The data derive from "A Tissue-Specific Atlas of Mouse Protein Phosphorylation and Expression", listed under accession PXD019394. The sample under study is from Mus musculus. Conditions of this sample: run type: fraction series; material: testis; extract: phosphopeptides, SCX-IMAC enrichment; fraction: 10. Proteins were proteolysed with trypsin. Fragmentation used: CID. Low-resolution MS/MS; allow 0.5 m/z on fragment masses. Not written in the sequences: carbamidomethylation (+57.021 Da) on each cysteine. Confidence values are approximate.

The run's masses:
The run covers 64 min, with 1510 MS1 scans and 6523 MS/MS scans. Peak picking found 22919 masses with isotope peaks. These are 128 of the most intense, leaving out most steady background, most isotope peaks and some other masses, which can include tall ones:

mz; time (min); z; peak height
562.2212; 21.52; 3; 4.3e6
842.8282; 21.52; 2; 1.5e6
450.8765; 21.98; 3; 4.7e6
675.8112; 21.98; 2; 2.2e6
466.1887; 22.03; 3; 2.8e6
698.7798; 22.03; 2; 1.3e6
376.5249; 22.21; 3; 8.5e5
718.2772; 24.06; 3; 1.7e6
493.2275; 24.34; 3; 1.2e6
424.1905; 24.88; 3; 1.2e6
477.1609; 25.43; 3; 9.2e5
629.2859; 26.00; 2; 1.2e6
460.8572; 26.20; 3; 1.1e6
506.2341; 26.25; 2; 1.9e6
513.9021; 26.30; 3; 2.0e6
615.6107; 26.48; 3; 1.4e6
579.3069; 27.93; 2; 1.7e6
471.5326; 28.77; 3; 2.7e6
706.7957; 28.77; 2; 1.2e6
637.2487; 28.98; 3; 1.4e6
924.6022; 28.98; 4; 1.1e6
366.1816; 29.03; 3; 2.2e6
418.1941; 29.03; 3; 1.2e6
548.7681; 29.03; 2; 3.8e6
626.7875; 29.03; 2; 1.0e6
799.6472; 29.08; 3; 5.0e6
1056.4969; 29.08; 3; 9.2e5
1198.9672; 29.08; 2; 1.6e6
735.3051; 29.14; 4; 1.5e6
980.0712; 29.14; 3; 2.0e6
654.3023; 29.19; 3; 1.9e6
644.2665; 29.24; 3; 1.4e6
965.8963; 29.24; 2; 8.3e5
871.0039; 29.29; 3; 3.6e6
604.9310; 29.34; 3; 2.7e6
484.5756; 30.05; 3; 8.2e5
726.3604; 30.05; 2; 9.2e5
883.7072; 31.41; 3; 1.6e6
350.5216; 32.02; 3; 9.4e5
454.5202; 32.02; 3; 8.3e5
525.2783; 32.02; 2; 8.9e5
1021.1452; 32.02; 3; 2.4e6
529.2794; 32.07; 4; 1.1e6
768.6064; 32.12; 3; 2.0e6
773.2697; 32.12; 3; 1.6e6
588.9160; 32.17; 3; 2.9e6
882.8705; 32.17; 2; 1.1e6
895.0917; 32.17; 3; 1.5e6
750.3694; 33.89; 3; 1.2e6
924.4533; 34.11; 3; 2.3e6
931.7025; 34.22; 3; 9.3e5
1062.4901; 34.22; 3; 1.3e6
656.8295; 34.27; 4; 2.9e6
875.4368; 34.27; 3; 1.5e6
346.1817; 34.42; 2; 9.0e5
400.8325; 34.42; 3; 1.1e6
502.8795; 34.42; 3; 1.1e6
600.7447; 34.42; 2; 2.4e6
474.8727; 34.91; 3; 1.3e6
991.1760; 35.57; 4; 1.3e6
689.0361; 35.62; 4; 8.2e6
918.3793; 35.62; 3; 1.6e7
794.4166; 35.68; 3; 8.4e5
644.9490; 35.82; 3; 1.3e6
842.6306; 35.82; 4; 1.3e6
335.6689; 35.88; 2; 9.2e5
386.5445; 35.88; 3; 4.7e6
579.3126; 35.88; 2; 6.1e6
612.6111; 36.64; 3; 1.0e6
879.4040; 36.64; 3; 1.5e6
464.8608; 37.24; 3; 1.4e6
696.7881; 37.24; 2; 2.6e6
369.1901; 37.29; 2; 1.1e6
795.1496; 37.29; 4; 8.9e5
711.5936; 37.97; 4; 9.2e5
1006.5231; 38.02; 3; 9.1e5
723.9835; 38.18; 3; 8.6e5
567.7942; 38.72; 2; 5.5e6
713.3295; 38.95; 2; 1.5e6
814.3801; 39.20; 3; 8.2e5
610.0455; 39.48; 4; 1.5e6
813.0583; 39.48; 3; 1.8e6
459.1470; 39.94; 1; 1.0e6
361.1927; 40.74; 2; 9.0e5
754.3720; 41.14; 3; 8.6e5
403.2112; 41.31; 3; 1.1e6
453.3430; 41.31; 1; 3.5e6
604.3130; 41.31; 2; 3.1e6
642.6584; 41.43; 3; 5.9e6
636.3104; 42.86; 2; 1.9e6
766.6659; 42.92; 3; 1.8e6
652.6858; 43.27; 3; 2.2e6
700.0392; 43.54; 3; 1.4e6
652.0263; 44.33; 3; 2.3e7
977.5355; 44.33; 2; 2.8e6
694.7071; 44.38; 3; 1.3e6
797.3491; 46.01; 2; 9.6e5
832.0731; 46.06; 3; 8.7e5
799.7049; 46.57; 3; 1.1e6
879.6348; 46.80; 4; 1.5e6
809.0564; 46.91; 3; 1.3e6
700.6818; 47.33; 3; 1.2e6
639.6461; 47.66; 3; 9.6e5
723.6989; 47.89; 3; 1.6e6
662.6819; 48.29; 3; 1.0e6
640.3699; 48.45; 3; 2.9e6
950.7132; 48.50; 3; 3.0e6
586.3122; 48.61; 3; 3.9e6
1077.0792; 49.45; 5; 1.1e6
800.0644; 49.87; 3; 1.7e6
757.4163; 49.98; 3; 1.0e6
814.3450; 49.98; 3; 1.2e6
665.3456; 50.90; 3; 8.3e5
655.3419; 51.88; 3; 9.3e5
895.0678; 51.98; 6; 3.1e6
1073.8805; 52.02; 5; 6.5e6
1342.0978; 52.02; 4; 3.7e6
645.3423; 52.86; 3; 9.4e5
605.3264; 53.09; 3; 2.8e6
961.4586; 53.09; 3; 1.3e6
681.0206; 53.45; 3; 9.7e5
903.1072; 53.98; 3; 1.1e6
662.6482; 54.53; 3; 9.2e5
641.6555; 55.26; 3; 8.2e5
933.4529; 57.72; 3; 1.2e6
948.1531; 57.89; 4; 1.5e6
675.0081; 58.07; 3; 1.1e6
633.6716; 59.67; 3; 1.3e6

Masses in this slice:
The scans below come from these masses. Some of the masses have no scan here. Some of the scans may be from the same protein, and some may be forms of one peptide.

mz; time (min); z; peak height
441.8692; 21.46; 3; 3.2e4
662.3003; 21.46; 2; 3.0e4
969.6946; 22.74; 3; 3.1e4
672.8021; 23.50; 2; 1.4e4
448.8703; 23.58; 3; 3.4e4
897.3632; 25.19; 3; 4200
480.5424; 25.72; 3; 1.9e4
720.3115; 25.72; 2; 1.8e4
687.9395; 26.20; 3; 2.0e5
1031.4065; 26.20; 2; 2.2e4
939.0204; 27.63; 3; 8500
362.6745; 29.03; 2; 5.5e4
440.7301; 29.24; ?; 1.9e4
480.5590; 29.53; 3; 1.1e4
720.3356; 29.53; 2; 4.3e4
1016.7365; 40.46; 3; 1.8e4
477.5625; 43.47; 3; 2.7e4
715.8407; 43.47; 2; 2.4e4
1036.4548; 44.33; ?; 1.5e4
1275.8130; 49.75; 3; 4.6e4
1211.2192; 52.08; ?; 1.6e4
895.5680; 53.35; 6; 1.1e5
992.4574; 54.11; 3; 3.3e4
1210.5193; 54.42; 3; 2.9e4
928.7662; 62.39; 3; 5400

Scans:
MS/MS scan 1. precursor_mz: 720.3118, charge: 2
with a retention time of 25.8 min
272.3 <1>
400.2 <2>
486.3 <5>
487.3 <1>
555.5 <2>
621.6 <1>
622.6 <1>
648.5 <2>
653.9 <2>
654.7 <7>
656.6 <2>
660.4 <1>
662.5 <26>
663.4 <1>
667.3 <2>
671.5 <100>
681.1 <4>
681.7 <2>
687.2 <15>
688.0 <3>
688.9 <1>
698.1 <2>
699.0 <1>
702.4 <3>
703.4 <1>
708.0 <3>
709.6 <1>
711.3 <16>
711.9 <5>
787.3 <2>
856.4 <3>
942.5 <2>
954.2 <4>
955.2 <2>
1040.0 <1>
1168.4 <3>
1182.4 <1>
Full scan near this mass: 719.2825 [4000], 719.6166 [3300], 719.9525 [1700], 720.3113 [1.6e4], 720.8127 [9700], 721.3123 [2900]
Peptide call: RTLDS(+79.97)EEEQPR (confident, 99%)
Source protein: HIRA-interacting protein 3 (Hirip3, Q8BLH7)
Peak assignments:
- y7, 954.2
- b4, 486.3
- b9, 1168.4
- y7-H3PO4, 856.4
- b8-H3PO4, 942.5
- precursor-H3PO4++, 671.5
- precursor-H2O++, 711.3
- b4 iso1, 487.3
- y7 iso1, 955.2

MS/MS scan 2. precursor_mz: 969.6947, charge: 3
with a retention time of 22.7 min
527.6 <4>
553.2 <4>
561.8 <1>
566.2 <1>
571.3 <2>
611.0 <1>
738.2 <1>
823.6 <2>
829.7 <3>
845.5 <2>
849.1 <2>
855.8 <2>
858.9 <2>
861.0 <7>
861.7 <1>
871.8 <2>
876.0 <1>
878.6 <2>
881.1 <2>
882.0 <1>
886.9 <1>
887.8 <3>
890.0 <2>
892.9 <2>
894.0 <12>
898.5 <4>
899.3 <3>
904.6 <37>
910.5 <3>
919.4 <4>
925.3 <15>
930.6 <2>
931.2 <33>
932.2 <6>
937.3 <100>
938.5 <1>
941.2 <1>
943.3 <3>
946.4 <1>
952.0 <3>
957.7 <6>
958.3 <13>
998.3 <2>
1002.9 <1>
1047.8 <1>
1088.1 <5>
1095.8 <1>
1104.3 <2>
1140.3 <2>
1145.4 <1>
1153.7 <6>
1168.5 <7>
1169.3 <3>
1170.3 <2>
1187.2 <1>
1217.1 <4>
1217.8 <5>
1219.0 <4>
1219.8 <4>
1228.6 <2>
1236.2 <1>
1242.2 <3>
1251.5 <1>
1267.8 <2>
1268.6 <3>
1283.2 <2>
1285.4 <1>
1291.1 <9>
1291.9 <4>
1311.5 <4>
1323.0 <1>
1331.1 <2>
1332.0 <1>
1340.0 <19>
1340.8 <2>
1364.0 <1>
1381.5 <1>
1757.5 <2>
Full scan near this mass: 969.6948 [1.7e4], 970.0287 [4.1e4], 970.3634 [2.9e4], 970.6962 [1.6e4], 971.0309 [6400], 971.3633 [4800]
Peptide call: VEGSTGANCQEES(+79.97)EES(+79.97)GEES(+79.97)PAKKK (probable, 95%)
Source protein: HIRA-interacting protein 3 (Hirip3, Q8BLH7)
Peak assignments:
- y13++, 823.6
- y18++, 1153.7
- y22++, 1311.5
- y23++, 1340.0
- y23+++, 894.0
- y8-H3PO4, 898.5
- y15-H2O++, 943.3
- y23-H3PO4++, 1291.1
- precursor-H3PO4+++, 937.3

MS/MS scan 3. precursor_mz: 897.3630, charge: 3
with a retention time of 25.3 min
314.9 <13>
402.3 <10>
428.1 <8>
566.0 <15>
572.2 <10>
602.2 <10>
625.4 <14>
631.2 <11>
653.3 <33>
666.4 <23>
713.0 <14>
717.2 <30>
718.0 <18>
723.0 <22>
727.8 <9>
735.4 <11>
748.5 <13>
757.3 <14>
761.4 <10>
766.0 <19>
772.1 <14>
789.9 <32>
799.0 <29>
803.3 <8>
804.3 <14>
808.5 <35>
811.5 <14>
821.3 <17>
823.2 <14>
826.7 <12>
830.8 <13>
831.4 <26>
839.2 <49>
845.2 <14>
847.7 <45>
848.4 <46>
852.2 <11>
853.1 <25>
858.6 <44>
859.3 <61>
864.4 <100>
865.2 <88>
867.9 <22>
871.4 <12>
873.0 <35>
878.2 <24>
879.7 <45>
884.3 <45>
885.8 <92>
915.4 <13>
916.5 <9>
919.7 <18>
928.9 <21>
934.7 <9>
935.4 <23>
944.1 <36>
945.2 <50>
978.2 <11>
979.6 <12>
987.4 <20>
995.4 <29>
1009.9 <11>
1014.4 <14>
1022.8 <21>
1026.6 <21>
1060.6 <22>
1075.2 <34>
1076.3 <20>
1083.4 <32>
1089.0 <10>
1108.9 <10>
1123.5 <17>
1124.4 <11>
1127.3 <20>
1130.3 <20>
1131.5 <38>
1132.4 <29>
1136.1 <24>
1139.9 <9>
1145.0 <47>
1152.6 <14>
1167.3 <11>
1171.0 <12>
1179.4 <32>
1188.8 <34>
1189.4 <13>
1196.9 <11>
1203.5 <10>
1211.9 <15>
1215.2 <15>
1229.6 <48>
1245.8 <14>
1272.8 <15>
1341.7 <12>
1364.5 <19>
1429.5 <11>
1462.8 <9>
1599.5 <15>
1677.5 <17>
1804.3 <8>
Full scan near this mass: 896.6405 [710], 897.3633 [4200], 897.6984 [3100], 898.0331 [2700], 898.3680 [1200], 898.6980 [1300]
Peptide call: AKVEGSTGANCQEESEES(+79.97)GEESPAK (possible, 55%) or AKVEGSTGANCQEES(+79.97)EESGEESPAK (unlikely, 35%)
Localization is not certain.
Source protein: HIRA-interacting protein 3 (Hirip3, Q8BLH7)
Peak assignments (top candidate):
- y4, 402.3
- y7, 717.2
- y8, 884.3
- y11, 1229.6
- y14++, 808.5
- y16++, 945.2
- y23++, 1245.8
- b4, 428.1
- b6, 572.2
- b11, 1075.2
- b12, 1203.5
- b12++, 602.2
- b18++, 987.4
- b21++, 1145.0
- b22++, 1188.8
- b24++, 1272.8
- y9-H2O, 995.4
- y11-H3PO4, 1131.5
- b15-H2O++, 766.0
- b22-H2O++, 1179.4
- b16++ or y15-H3PO4++, 839.2
- b10 or y9-H3PO4, 915.4
- y22++ or y23-H3PO4++, 1196.9
- b16 or y15-H3PO4, 1677.5
- precursor-H3PO4+++, 864.4
- b11 iso1, 1076.3
- y11-H3PO4 iso1, 1132.4

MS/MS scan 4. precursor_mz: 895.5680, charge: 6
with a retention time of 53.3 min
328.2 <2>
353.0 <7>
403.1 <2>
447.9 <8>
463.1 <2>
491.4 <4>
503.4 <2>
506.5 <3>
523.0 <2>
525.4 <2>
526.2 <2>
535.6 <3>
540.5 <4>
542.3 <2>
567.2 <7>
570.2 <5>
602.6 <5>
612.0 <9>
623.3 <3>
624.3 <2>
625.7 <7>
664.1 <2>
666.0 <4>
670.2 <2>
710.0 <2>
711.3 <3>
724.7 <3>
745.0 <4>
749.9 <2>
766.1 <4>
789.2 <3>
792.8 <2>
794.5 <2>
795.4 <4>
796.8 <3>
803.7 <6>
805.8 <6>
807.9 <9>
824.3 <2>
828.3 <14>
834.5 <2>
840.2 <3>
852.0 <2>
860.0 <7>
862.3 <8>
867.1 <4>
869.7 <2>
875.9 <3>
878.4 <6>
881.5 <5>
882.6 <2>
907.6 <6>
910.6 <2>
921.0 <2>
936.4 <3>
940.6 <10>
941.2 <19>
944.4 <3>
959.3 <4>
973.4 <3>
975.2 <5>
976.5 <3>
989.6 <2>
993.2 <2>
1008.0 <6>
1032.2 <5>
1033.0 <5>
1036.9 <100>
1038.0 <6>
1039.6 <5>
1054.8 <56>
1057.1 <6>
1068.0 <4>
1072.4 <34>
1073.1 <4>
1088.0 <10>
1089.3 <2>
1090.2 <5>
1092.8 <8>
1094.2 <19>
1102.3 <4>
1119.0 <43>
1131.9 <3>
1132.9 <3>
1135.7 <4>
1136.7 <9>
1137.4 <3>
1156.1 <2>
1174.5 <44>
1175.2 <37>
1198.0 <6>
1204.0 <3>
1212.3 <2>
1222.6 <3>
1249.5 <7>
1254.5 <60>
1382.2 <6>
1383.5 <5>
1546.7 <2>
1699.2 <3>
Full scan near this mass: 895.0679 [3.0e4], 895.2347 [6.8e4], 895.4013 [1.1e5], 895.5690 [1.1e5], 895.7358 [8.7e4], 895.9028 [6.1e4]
Peptide call: unknown

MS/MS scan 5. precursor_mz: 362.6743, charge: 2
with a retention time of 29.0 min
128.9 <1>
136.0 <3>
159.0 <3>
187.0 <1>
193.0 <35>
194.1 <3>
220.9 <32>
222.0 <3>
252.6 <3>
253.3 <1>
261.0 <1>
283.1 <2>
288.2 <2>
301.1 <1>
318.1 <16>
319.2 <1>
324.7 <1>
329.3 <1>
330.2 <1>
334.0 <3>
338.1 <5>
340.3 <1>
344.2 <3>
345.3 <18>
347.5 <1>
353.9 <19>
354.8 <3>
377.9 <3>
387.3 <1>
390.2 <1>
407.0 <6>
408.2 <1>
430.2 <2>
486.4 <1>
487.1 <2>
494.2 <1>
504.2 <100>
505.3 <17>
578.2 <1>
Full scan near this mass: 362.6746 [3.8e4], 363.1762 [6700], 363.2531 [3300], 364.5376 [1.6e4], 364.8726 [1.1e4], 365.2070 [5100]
Peptide call: no reliable match

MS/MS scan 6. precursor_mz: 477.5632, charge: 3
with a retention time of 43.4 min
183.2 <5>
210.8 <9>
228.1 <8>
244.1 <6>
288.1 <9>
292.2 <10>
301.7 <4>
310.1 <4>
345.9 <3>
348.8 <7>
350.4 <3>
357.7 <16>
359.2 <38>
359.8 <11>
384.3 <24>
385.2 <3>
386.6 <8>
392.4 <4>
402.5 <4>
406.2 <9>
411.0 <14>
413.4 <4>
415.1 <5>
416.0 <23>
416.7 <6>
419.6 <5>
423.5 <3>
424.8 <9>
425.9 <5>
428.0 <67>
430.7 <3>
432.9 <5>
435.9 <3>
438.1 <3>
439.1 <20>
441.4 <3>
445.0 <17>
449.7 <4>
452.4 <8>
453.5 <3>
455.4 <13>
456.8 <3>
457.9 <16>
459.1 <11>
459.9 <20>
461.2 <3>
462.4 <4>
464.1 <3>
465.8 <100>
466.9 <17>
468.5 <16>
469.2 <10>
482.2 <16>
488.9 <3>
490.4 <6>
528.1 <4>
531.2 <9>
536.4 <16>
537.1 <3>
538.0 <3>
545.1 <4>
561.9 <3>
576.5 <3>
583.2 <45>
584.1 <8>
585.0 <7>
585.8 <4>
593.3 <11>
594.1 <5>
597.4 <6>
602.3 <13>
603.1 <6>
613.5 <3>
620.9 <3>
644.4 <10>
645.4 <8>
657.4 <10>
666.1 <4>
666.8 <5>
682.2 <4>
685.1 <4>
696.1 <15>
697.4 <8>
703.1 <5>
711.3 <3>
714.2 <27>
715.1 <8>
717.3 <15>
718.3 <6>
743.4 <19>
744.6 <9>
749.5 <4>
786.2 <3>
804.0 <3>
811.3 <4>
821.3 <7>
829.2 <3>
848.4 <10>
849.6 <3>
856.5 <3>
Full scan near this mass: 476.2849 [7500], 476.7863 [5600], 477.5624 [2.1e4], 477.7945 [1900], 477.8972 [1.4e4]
Peptide call: VKLNFDMTAS(+79.97)PK (confident, 99%)
Source protein: Protein kinase C binding protein 1 (Zmynd8, Q80Y82)
Peak assignments:
- y2, 244.1
- y3, 411.0
- y4, 482.2
- y5, 583.2
- y5++, 292.2
- y6, 714.2
- y6++, 357.7
- y7, 829.2
- b2, 228.1
- b6, 717.3
- b6++, 359.2
- b7, 848.4
- b7++, 424.8
- b5 or y10++, 602.3
- precursor-H3PO4+++, 445.0
- y5 iso1, 584.1
- y6 iso1, 715.1
- b6 iso1, 718.3
- b7 iso1, 849.6

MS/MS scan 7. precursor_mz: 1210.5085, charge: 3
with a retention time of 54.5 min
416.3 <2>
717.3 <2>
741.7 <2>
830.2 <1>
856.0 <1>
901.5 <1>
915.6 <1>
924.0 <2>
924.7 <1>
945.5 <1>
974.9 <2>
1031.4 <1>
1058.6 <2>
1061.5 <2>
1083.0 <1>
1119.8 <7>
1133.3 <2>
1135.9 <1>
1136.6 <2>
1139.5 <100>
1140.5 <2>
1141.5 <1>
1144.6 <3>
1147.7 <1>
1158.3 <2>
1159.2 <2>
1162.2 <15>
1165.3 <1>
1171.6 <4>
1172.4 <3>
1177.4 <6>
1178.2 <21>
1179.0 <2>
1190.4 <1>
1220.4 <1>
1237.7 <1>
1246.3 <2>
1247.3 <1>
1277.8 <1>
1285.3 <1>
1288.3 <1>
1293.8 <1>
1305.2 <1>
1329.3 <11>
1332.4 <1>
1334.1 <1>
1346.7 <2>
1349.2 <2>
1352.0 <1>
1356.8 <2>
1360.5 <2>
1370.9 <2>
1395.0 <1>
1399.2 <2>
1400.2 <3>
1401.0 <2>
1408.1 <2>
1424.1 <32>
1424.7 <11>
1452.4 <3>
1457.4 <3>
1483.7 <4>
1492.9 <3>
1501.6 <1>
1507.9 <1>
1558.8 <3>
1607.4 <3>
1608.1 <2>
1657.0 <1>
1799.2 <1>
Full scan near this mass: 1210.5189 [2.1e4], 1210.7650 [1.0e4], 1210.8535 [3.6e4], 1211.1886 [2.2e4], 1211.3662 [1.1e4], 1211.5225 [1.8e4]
Peptide call: GKDET(+79.97)DS(+79.97)PTVHLGLDSDSESELVIDLGEDPSGR (unlikely, 30%) or GKDETDS(+79.97)PT(+79.97)VHLGLDSDSESELVIDLGEDPSGR (unlikely, 15%) or GKDETDS(+79.97)PTVHLGLDSDSES(+79.97)ELVIDLGEDPSGR (unlikely, 10%) or GKDETDS(+79.97)PTVHLGLDS(+79.97)DSESELVIDLGEDPSGR (unlikely, 10%) or something else (unlikely, 35%)
Localization is not certain.
Source protein: Protein kinase C binding protein 1 (Zmynd8, Q80Y82), if the peptide is right
Peak assignments (top candidate):
- y7, 717.3
- b26++, 1457.4
- y11-H2O, 1139.5
- b21-H2O++, 1171.6
- b29-H3PO4++, 1558.8
- b30-H3PO4++, 1607.4
- a10, 1162.2
- precursor-H3PO4+++, 1178.2
- y11-H2O iso1, 1140.5

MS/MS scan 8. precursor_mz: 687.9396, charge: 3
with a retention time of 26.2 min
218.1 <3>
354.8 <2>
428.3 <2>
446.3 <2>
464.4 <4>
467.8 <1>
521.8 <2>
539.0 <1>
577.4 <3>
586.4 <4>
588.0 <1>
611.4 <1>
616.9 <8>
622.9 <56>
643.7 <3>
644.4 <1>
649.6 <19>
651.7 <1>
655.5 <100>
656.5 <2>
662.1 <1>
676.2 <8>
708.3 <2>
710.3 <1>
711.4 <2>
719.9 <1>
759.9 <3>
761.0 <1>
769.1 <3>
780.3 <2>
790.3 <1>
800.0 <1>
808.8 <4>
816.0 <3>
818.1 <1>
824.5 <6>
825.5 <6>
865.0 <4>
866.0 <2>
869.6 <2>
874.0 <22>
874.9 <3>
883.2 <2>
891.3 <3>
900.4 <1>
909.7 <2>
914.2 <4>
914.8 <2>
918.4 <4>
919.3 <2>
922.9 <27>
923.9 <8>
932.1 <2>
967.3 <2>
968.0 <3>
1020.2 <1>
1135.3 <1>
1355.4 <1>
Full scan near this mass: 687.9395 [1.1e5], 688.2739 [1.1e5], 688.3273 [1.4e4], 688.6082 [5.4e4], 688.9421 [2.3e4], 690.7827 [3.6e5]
Peptide call: KAVES(+79.97)T(+79.97)DEDHQTDLDAK (confident, 99%)
Source protein: HIRA-interacting protein 3 (Hirip3, Q8BLH7)
Peak assignments:
- y2, 218.1
- y8++, 464.4
- y9++, 521.8
- y10++, 586.4
- y11++, 643.7
- y16++, 967.3
- b7, 891.3
- b9, 1135.3
- y13-H3PO4++, 769.1
- y16-H3PO4++, 918.4
- b13-H3PO4++, 759.9
- b15-H3PO4++ or y14-NH3++, 874.0
- b15++ or y15-H2O++, 922.9
- precursor-H3PO4+++, 655.5

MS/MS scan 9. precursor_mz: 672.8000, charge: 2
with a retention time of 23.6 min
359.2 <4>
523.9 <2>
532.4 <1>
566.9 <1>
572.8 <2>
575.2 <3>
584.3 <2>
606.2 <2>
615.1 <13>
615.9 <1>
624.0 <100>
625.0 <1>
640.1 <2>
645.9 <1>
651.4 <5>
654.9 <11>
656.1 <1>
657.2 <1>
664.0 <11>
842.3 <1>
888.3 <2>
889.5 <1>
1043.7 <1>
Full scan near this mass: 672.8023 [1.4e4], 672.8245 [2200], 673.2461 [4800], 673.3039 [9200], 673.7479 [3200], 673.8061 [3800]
Peptide call: LSTSNGKMS(+79.97)PSR (probable, 95%)
Source protein: Homeobox-containing protein 1 (Hmbox1, Q8BJA3)
Peak assignments:
- y3, 359.2
- y10++, 572.8
- b9-H3PO4, 888.3
- precursor-H3PO4++, 624.0
- precursor-H2O++, 664.0
- b9-H3PO4 iso1, 889.5

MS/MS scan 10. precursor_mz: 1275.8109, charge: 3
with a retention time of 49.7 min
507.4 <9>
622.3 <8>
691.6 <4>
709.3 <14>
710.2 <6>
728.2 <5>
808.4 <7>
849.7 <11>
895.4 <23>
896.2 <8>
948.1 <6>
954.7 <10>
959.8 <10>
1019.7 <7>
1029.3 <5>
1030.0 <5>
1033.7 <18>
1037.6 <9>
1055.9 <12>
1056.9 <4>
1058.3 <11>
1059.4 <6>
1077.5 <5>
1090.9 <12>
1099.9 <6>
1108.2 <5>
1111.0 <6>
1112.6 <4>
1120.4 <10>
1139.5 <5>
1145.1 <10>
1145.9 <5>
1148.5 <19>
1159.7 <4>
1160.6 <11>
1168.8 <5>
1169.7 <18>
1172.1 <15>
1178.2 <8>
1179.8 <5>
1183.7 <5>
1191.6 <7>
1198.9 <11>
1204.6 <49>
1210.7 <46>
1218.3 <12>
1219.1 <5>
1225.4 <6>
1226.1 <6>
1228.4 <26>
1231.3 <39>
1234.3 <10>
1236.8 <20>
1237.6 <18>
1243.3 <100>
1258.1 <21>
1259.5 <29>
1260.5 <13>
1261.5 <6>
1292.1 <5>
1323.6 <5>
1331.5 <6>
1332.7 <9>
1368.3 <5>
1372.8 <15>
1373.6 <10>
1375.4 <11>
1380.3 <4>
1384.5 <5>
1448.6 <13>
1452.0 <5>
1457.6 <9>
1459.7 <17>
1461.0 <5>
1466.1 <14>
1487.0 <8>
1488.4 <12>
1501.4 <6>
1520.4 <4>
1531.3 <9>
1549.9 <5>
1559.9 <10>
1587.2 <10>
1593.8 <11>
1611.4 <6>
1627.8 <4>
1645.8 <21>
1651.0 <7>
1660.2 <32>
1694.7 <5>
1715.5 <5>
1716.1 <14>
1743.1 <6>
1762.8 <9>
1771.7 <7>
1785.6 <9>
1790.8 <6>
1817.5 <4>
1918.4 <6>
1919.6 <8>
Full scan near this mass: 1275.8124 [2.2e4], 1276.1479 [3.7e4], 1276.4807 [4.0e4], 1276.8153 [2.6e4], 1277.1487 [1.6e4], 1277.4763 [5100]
Peptide call: KRS(+79.97)S(+79.97)S(+79.97)EDDDLDVESDFDDASINSYSVSDGSTSR (unlikely, 30%) or KRS(+79.97)S(+79.97)SEDDDLDVES(+79.97)DFDDASINSYSVSDGSTSR (unlikely, 20%) or KRS(+79.97)SS(+79.97)EDDDLDVES(+79.97)DFDDASINSYSVSDGSTSR (unlikely, 20%) or KRSS(+79.97)S(+79.97)EDDDLDVES(+79.97)DFDDASINSYSVSDGSTSR (unlikely, 20%)
Localization is not certain.
Source protein: Chromodomain-helicase-DNA-binding protein 4 (Chd4, Q6PDQ2)
Peak assignments (top candidate):
- y5, 507.4
- y6, 622.3
- y7, 709.3
- y8, 808.4
- y9, 895.4
- y10, 1058.3
- y12, 1259.5
- y13, 1372.8
- y14, 1459.7
- y16, 1645.8
- y18++, 954.7
- y20++, 1055.9
- y22++, 1169.7
- b8, 1145.1
- b11, 1488.4
- b15, 1918.4
- b15++, 959.8
- b16++, 1033.7
- b17++, 1090.9
- b18++, 1148.5
- b23++, 1384.5
- b24++, 1466.1
- b28++, 1660.2
- y16-H2O, 1627.8
- y22-H2O++, 1160.6
- b14-H2O, 1785.6
- b22-H3PO4++, 1292.1
- b27-H2O++, 1593.8
- b28-H3PO4++, 1611.4
- y21++ or b29-H2O+++, 1120.4
- precursor-H3PO4+++, 1243.3
- y7 iso1, 710.2
- y10 iso1, 1059.4
- b8 iso1, 1145.9
- y12 iso1, 1260.5
- y13 iso1, 1373.6

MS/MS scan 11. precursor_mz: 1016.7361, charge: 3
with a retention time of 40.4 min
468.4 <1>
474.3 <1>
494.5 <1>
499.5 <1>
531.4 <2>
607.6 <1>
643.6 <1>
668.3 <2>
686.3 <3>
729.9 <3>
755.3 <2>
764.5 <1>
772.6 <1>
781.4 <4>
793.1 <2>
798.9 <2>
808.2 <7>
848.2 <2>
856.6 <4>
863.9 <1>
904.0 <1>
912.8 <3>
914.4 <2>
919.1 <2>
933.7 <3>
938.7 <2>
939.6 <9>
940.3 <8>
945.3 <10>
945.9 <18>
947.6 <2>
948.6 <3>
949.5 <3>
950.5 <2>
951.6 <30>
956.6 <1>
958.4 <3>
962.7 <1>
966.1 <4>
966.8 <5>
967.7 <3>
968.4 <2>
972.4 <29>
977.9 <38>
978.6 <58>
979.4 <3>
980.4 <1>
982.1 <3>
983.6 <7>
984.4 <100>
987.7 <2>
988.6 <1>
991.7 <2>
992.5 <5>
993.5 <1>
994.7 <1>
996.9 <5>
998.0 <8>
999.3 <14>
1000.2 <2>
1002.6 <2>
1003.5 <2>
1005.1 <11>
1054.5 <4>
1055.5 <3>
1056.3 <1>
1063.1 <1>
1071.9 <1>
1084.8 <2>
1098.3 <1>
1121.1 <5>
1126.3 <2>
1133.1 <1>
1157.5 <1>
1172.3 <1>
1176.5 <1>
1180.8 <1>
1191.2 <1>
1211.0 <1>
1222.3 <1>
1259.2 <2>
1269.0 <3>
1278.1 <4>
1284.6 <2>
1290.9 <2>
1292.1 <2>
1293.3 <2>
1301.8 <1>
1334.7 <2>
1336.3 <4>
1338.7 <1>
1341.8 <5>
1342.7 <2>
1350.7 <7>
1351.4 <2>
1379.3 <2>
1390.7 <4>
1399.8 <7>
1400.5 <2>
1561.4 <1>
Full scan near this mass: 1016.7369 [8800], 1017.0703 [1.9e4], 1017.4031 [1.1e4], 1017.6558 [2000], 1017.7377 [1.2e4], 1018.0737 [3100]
Peptide call: LHNENAEMDS(+79.97)DSS(+79.97)SSGTETDLHGSLRV (possible, 45%) or LHNENAEMDS(+79.97)DS(+79.97)SSSGTETDLHGSLRV (unlikely, 25%) or LHNENAEMDS(+79.97)DSSS(+79.97)SGTETDLHGSLRV (unlikely, 10%) or something else (unlikely, 20%)
Localization is not certain.
Source protein: Ubiquitin-conjugating enzyme E2 Z (Ube2z, Q3UE37)
Peak assignments (top candidate):
- y5, 531.4
- y7, 781.4
- y13++, 686.3
- y14++, 729.9
- y17++, 914.4
- y18++, 998.0
- y20++, 1121.1
- y23++, 1278.1
- y25++, 1399.8
- b8, 939.6
- b9, 1054.5
- b11, 1336.3
- y25-H3PO4++, 1350.7
- b17-H3PO4++, 912.8
- b26-H3PO4+++, 945.3
- precursor-H3PO4+++, 984.4

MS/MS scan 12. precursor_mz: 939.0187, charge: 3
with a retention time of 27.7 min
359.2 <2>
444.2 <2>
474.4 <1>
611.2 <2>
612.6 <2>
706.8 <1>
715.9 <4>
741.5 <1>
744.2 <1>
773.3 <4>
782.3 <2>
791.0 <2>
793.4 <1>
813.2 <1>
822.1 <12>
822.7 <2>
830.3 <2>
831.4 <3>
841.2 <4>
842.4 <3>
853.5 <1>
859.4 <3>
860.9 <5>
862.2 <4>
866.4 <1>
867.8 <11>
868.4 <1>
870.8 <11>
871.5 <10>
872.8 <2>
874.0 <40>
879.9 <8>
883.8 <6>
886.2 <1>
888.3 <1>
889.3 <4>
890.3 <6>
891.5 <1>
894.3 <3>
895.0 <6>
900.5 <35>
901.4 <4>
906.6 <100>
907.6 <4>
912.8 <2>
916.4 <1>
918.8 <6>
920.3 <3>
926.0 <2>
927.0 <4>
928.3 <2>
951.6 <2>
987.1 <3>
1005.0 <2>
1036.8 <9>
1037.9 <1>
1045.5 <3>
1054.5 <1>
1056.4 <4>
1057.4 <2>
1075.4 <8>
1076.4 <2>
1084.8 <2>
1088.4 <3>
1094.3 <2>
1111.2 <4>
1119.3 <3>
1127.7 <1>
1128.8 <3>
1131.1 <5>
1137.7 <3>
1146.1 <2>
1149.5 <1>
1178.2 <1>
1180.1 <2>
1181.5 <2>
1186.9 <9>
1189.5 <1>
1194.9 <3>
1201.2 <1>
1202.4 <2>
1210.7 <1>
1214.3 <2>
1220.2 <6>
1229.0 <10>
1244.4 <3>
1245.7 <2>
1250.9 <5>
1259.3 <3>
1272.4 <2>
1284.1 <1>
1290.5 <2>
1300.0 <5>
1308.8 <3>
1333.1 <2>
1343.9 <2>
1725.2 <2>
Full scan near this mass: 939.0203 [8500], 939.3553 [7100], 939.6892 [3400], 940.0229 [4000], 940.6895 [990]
Peptide call: AQEDGQDSEDGPRGGS(+79.97)S(+79.97)EELHDSPR (likely, 80%) or AQEDGQDSEDGPRGGS(+79.97)SEELHDS(+79.97)PR (unlikely, 15%)
Localization is not certain.
Source protein: Hepatoma-derived growth factor-related protein 2 (Hdgfl2, Q3UMU9)
Peak assignments (top candidate):
- y12++, 715.9
- y15++, 870.8
- y16++, 928.3
- y18++, 1036.8
- y21++, 1186.9
- y23++, 1308.8
- b8, 831.4
- b10, 1075.4
- b22++, 1229.0
- y15-H3PO4++, 822.1
- y21-H3PO4++, 1137.7
- y22-H3PO4++, 1194.9
- precursor-H3PO4+++, 906.6
- b10 iso1, 1076.4

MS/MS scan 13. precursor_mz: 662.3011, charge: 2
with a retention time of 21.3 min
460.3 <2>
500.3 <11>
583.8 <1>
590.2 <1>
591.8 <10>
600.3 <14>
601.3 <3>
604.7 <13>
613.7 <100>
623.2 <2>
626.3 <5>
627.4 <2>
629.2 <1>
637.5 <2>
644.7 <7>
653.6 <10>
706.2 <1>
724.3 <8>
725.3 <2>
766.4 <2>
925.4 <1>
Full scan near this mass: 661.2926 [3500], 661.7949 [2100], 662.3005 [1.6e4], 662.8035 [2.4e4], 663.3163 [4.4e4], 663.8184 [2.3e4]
Peptide call: ISQRDPS(+79.97)PESK (probable, 90%)
Source protein: Polyhomeotic-like protein 3 (Phc3, Q8CHP6)
Peak assignments:
- y4, 460.3
- y6, 724.3
- b5, 600.3
- y6-H3PO4, 626.3
- b7-H3PO4, 766.4
- precursor-H3PO4++, 613.7
- precursor-H2O++, 653.6
- b5 iso1, 601.3
- y6-H3PO4 iso1, 627.4
- y6 iso1, 725.3

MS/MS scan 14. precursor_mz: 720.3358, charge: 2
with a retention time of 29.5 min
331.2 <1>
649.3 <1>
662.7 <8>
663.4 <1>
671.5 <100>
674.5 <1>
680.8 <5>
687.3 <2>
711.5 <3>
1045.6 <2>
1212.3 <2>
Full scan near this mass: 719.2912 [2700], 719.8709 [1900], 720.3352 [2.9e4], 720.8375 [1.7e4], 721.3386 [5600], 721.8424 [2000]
Peptide call: RAS(+79.97)NQELTEVGR (probable, 85%) or something else (unlikely, 15%)
Source protein: Kinesin-like protein KIF13A (Kif13a, Q9EQW7)
Peak assignments:
- y3, 331.2
- precursor-H3PO4++, 671.5
- precursor-H2O++, 711.5

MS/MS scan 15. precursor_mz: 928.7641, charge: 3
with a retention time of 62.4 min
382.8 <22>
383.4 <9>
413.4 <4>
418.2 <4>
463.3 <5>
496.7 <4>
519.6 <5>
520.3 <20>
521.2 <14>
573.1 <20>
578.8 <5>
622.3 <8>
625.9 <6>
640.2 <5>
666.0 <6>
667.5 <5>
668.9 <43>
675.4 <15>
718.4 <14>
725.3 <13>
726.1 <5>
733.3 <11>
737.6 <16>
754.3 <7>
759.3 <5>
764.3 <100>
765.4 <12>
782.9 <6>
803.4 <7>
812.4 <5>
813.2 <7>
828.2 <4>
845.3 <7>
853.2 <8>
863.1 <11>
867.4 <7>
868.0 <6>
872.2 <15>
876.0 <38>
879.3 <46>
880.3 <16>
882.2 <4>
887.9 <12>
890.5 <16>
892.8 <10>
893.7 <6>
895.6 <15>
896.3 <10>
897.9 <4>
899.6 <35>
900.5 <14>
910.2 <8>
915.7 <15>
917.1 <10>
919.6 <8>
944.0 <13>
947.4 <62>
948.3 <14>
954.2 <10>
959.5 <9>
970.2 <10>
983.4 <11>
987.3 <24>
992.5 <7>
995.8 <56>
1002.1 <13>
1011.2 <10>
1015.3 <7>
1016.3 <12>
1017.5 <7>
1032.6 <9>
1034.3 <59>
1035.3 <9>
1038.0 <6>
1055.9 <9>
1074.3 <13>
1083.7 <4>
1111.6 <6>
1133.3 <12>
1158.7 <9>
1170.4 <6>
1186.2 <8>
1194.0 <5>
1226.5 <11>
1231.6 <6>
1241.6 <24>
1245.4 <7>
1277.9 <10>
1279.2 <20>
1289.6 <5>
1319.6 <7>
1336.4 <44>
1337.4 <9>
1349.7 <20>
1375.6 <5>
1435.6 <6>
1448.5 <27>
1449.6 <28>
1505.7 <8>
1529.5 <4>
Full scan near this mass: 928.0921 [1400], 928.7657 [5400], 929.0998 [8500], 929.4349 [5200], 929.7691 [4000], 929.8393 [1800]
Peptide call: (-17.03)-QPAWRDPLSPFAVGGDDLDPFGCQR (confident, 99%)
Source protein: Proteasome inhibitor PI31 subunit (Psmf1, Q8BHL8)
Peak assignments:
- y3, 463.3
- y4, 520.3
- y6, 764.3
- y6++, 382.8
- y7, 879.3
- y8, 992.5
- y8++, 496.7
- y12, 1336.4
- y12++, 668.9
- y13, 1435.6
- y13++, 718.4
- y16++, 876.0
- y17++, 919.6
- b5, 622.3
- b8, 947.4
- b9, 1034.3
- b12, 1349.7
- b12++, 675.4
- b13, 1448.5
- b13++, 725.3
- b14, 1505.7
- b19++, 1011.2
- b21++, 1133.3
- b23++, 1241.6
- b17-H2O++, 887.9
- b19-H2O++, 1002.1
- y6 iso1, 765.4
- y7 iso1, 880.3
- b8 iso1, 948.3
- b9 iso1, 1035.3
- b13 iso1, 1449.6

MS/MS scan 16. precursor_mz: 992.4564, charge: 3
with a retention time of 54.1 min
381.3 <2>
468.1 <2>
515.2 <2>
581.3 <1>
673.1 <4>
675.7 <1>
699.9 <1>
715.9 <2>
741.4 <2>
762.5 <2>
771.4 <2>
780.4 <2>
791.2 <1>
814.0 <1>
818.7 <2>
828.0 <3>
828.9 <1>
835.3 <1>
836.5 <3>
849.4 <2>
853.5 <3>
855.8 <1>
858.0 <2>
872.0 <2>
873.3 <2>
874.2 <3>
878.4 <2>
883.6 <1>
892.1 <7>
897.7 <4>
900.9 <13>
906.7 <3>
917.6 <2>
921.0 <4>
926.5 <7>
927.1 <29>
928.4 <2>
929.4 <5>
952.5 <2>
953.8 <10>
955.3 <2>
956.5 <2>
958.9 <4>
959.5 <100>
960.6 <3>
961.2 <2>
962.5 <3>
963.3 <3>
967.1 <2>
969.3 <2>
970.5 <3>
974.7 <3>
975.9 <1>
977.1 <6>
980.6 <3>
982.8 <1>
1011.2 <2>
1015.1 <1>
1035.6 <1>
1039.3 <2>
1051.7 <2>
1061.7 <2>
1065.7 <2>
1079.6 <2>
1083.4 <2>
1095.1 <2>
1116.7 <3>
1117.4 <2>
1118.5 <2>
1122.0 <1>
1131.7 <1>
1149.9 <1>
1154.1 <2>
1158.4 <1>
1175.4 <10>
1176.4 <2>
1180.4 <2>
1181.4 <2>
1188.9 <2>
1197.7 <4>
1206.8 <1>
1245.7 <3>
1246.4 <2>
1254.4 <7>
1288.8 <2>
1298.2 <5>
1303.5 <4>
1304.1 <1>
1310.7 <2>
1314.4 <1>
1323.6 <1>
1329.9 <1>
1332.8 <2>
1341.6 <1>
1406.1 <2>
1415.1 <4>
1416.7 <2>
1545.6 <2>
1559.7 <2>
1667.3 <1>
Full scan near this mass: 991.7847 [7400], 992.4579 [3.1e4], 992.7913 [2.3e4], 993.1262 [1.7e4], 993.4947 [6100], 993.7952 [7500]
Peptide call: LLDRNQDETEDTELQGMNEYLSSFK (confident, 99%)
Source protein: Chromodomain-helicase-DNA-binding protein 4 (Chd4, Q6PDQ2)
Peak assignments:
- y4, 468.1
- y10, 1175.4
- y11, 1303.5
- b12++, 715.9
- b13++, 780.4
- b15++, 900.9
- b16++, 929.4
- b19++, 1116.7
- b22++, 1298.2
- b24++, 1415.1
- y8-NH3, 970.5
- b14-H2O++, 828.0
- b21-H2O++, 1245.7
- y10 iso1, 1176.4

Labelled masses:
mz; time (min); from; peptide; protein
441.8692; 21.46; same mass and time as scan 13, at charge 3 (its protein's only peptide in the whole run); ISQRDPS(+79.97)PESK; Phc3 (rests on one peptide)
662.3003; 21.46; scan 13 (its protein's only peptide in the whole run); ISQRDPS(+79.97)PESK; Phc3 (rests on one peptide)
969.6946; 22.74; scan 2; VEGSTGANCQEES(+79.97)EES(+79.97)GEES(+79.97)PAKKK; Hirip3
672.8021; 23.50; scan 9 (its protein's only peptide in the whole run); LSTSNGKMS(+79.97)PSR; Hmbox1 (rests on one peptide)
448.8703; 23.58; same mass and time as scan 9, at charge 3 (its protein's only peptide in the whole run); LSTSNGKMS(+79.97)PSR; Hmbox1 (rests on one peptide)
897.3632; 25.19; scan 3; AKVEGSTGANCQEESEES(+79.97)GEESPAK (site uncertain); Hirip3
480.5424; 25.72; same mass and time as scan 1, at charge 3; RTLDS(+79.97)EEEQPR; Hirip3
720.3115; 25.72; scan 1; RTLDS(+79.97)EEEQPR; Hirip3
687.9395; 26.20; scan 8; KAVES(+79.97)T(+79.97)DEDHQTDLDAK; Hirip3
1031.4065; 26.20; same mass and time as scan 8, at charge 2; KAVES(+79.97)T(+79.97)DEDHQTDLDAK; Hirip3
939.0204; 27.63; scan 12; AQEDGQDSEDGPRGGS(+79.97)S(+79.97)EELHDSPR (site uncertain); Hdgfl2
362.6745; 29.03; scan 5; unassigned; -
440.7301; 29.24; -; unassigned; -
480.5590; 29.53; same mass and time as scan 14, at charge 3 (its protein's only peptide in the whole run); RAS(+79.97)NQELTEVGR; Kif13a (rests on one peptide)
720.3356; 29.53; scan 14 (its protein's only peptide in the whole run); RAS(+79.97)NQELTEVGR; Kif13a (rests on one peptide)
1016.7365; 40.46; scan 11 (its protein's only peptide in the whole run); LHNENAEMDS(+79.97)DSS(+79.97)SSGTETDLHGSLRV (site uncertain); Ube2z (rests on one peptide)
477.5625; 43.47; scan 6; VKLNFDMTAS(+79.97)PK; Zmynd8
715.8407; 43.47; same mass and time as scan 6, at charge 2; VKLNFDMTAS(+79.97)PK; Zmynd8
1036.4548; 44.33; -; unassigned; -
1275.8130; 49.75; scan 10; KRS(+79.97)S(+79.97)S(+79.97)EDDDLDVESDFDDASINSYSVSDGSTSR (site uncertain); Chd4
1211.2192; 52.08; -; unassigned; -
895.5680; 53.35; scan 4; unassigned; -
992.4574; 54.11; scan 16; LLDRNQDETEDTELQGMNEYLSSFK; Chd4
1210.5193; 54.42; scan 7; GKDET(+79.97)DS(+79.97)PTVHLGLDSDSESELVIDLGEDPSGR (only a guess); Zmynd8, if the peptide is right
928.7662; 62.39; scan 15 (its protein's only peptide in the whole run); (-17.03)-QPAWRDPLSPFAVGGDDLDPFGCQR; Psmf1 (rests on one peptide)

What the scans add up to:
- Scans 1, 2, 3 and 8: 4 peptides of HIRA-interacting protein 3 (Hirip3, Q8BLH7). These scans cover residues 130-146, 217-243 and 571-581 of its 601 residues.
- Scans 10 and 16: 2 peptides of Chromodomain-helicase-DNA-binding protein 4 (Chd4, Q6PDQ2). These scans cover residues 299-331 and 1250-1274 of its 1915 residues.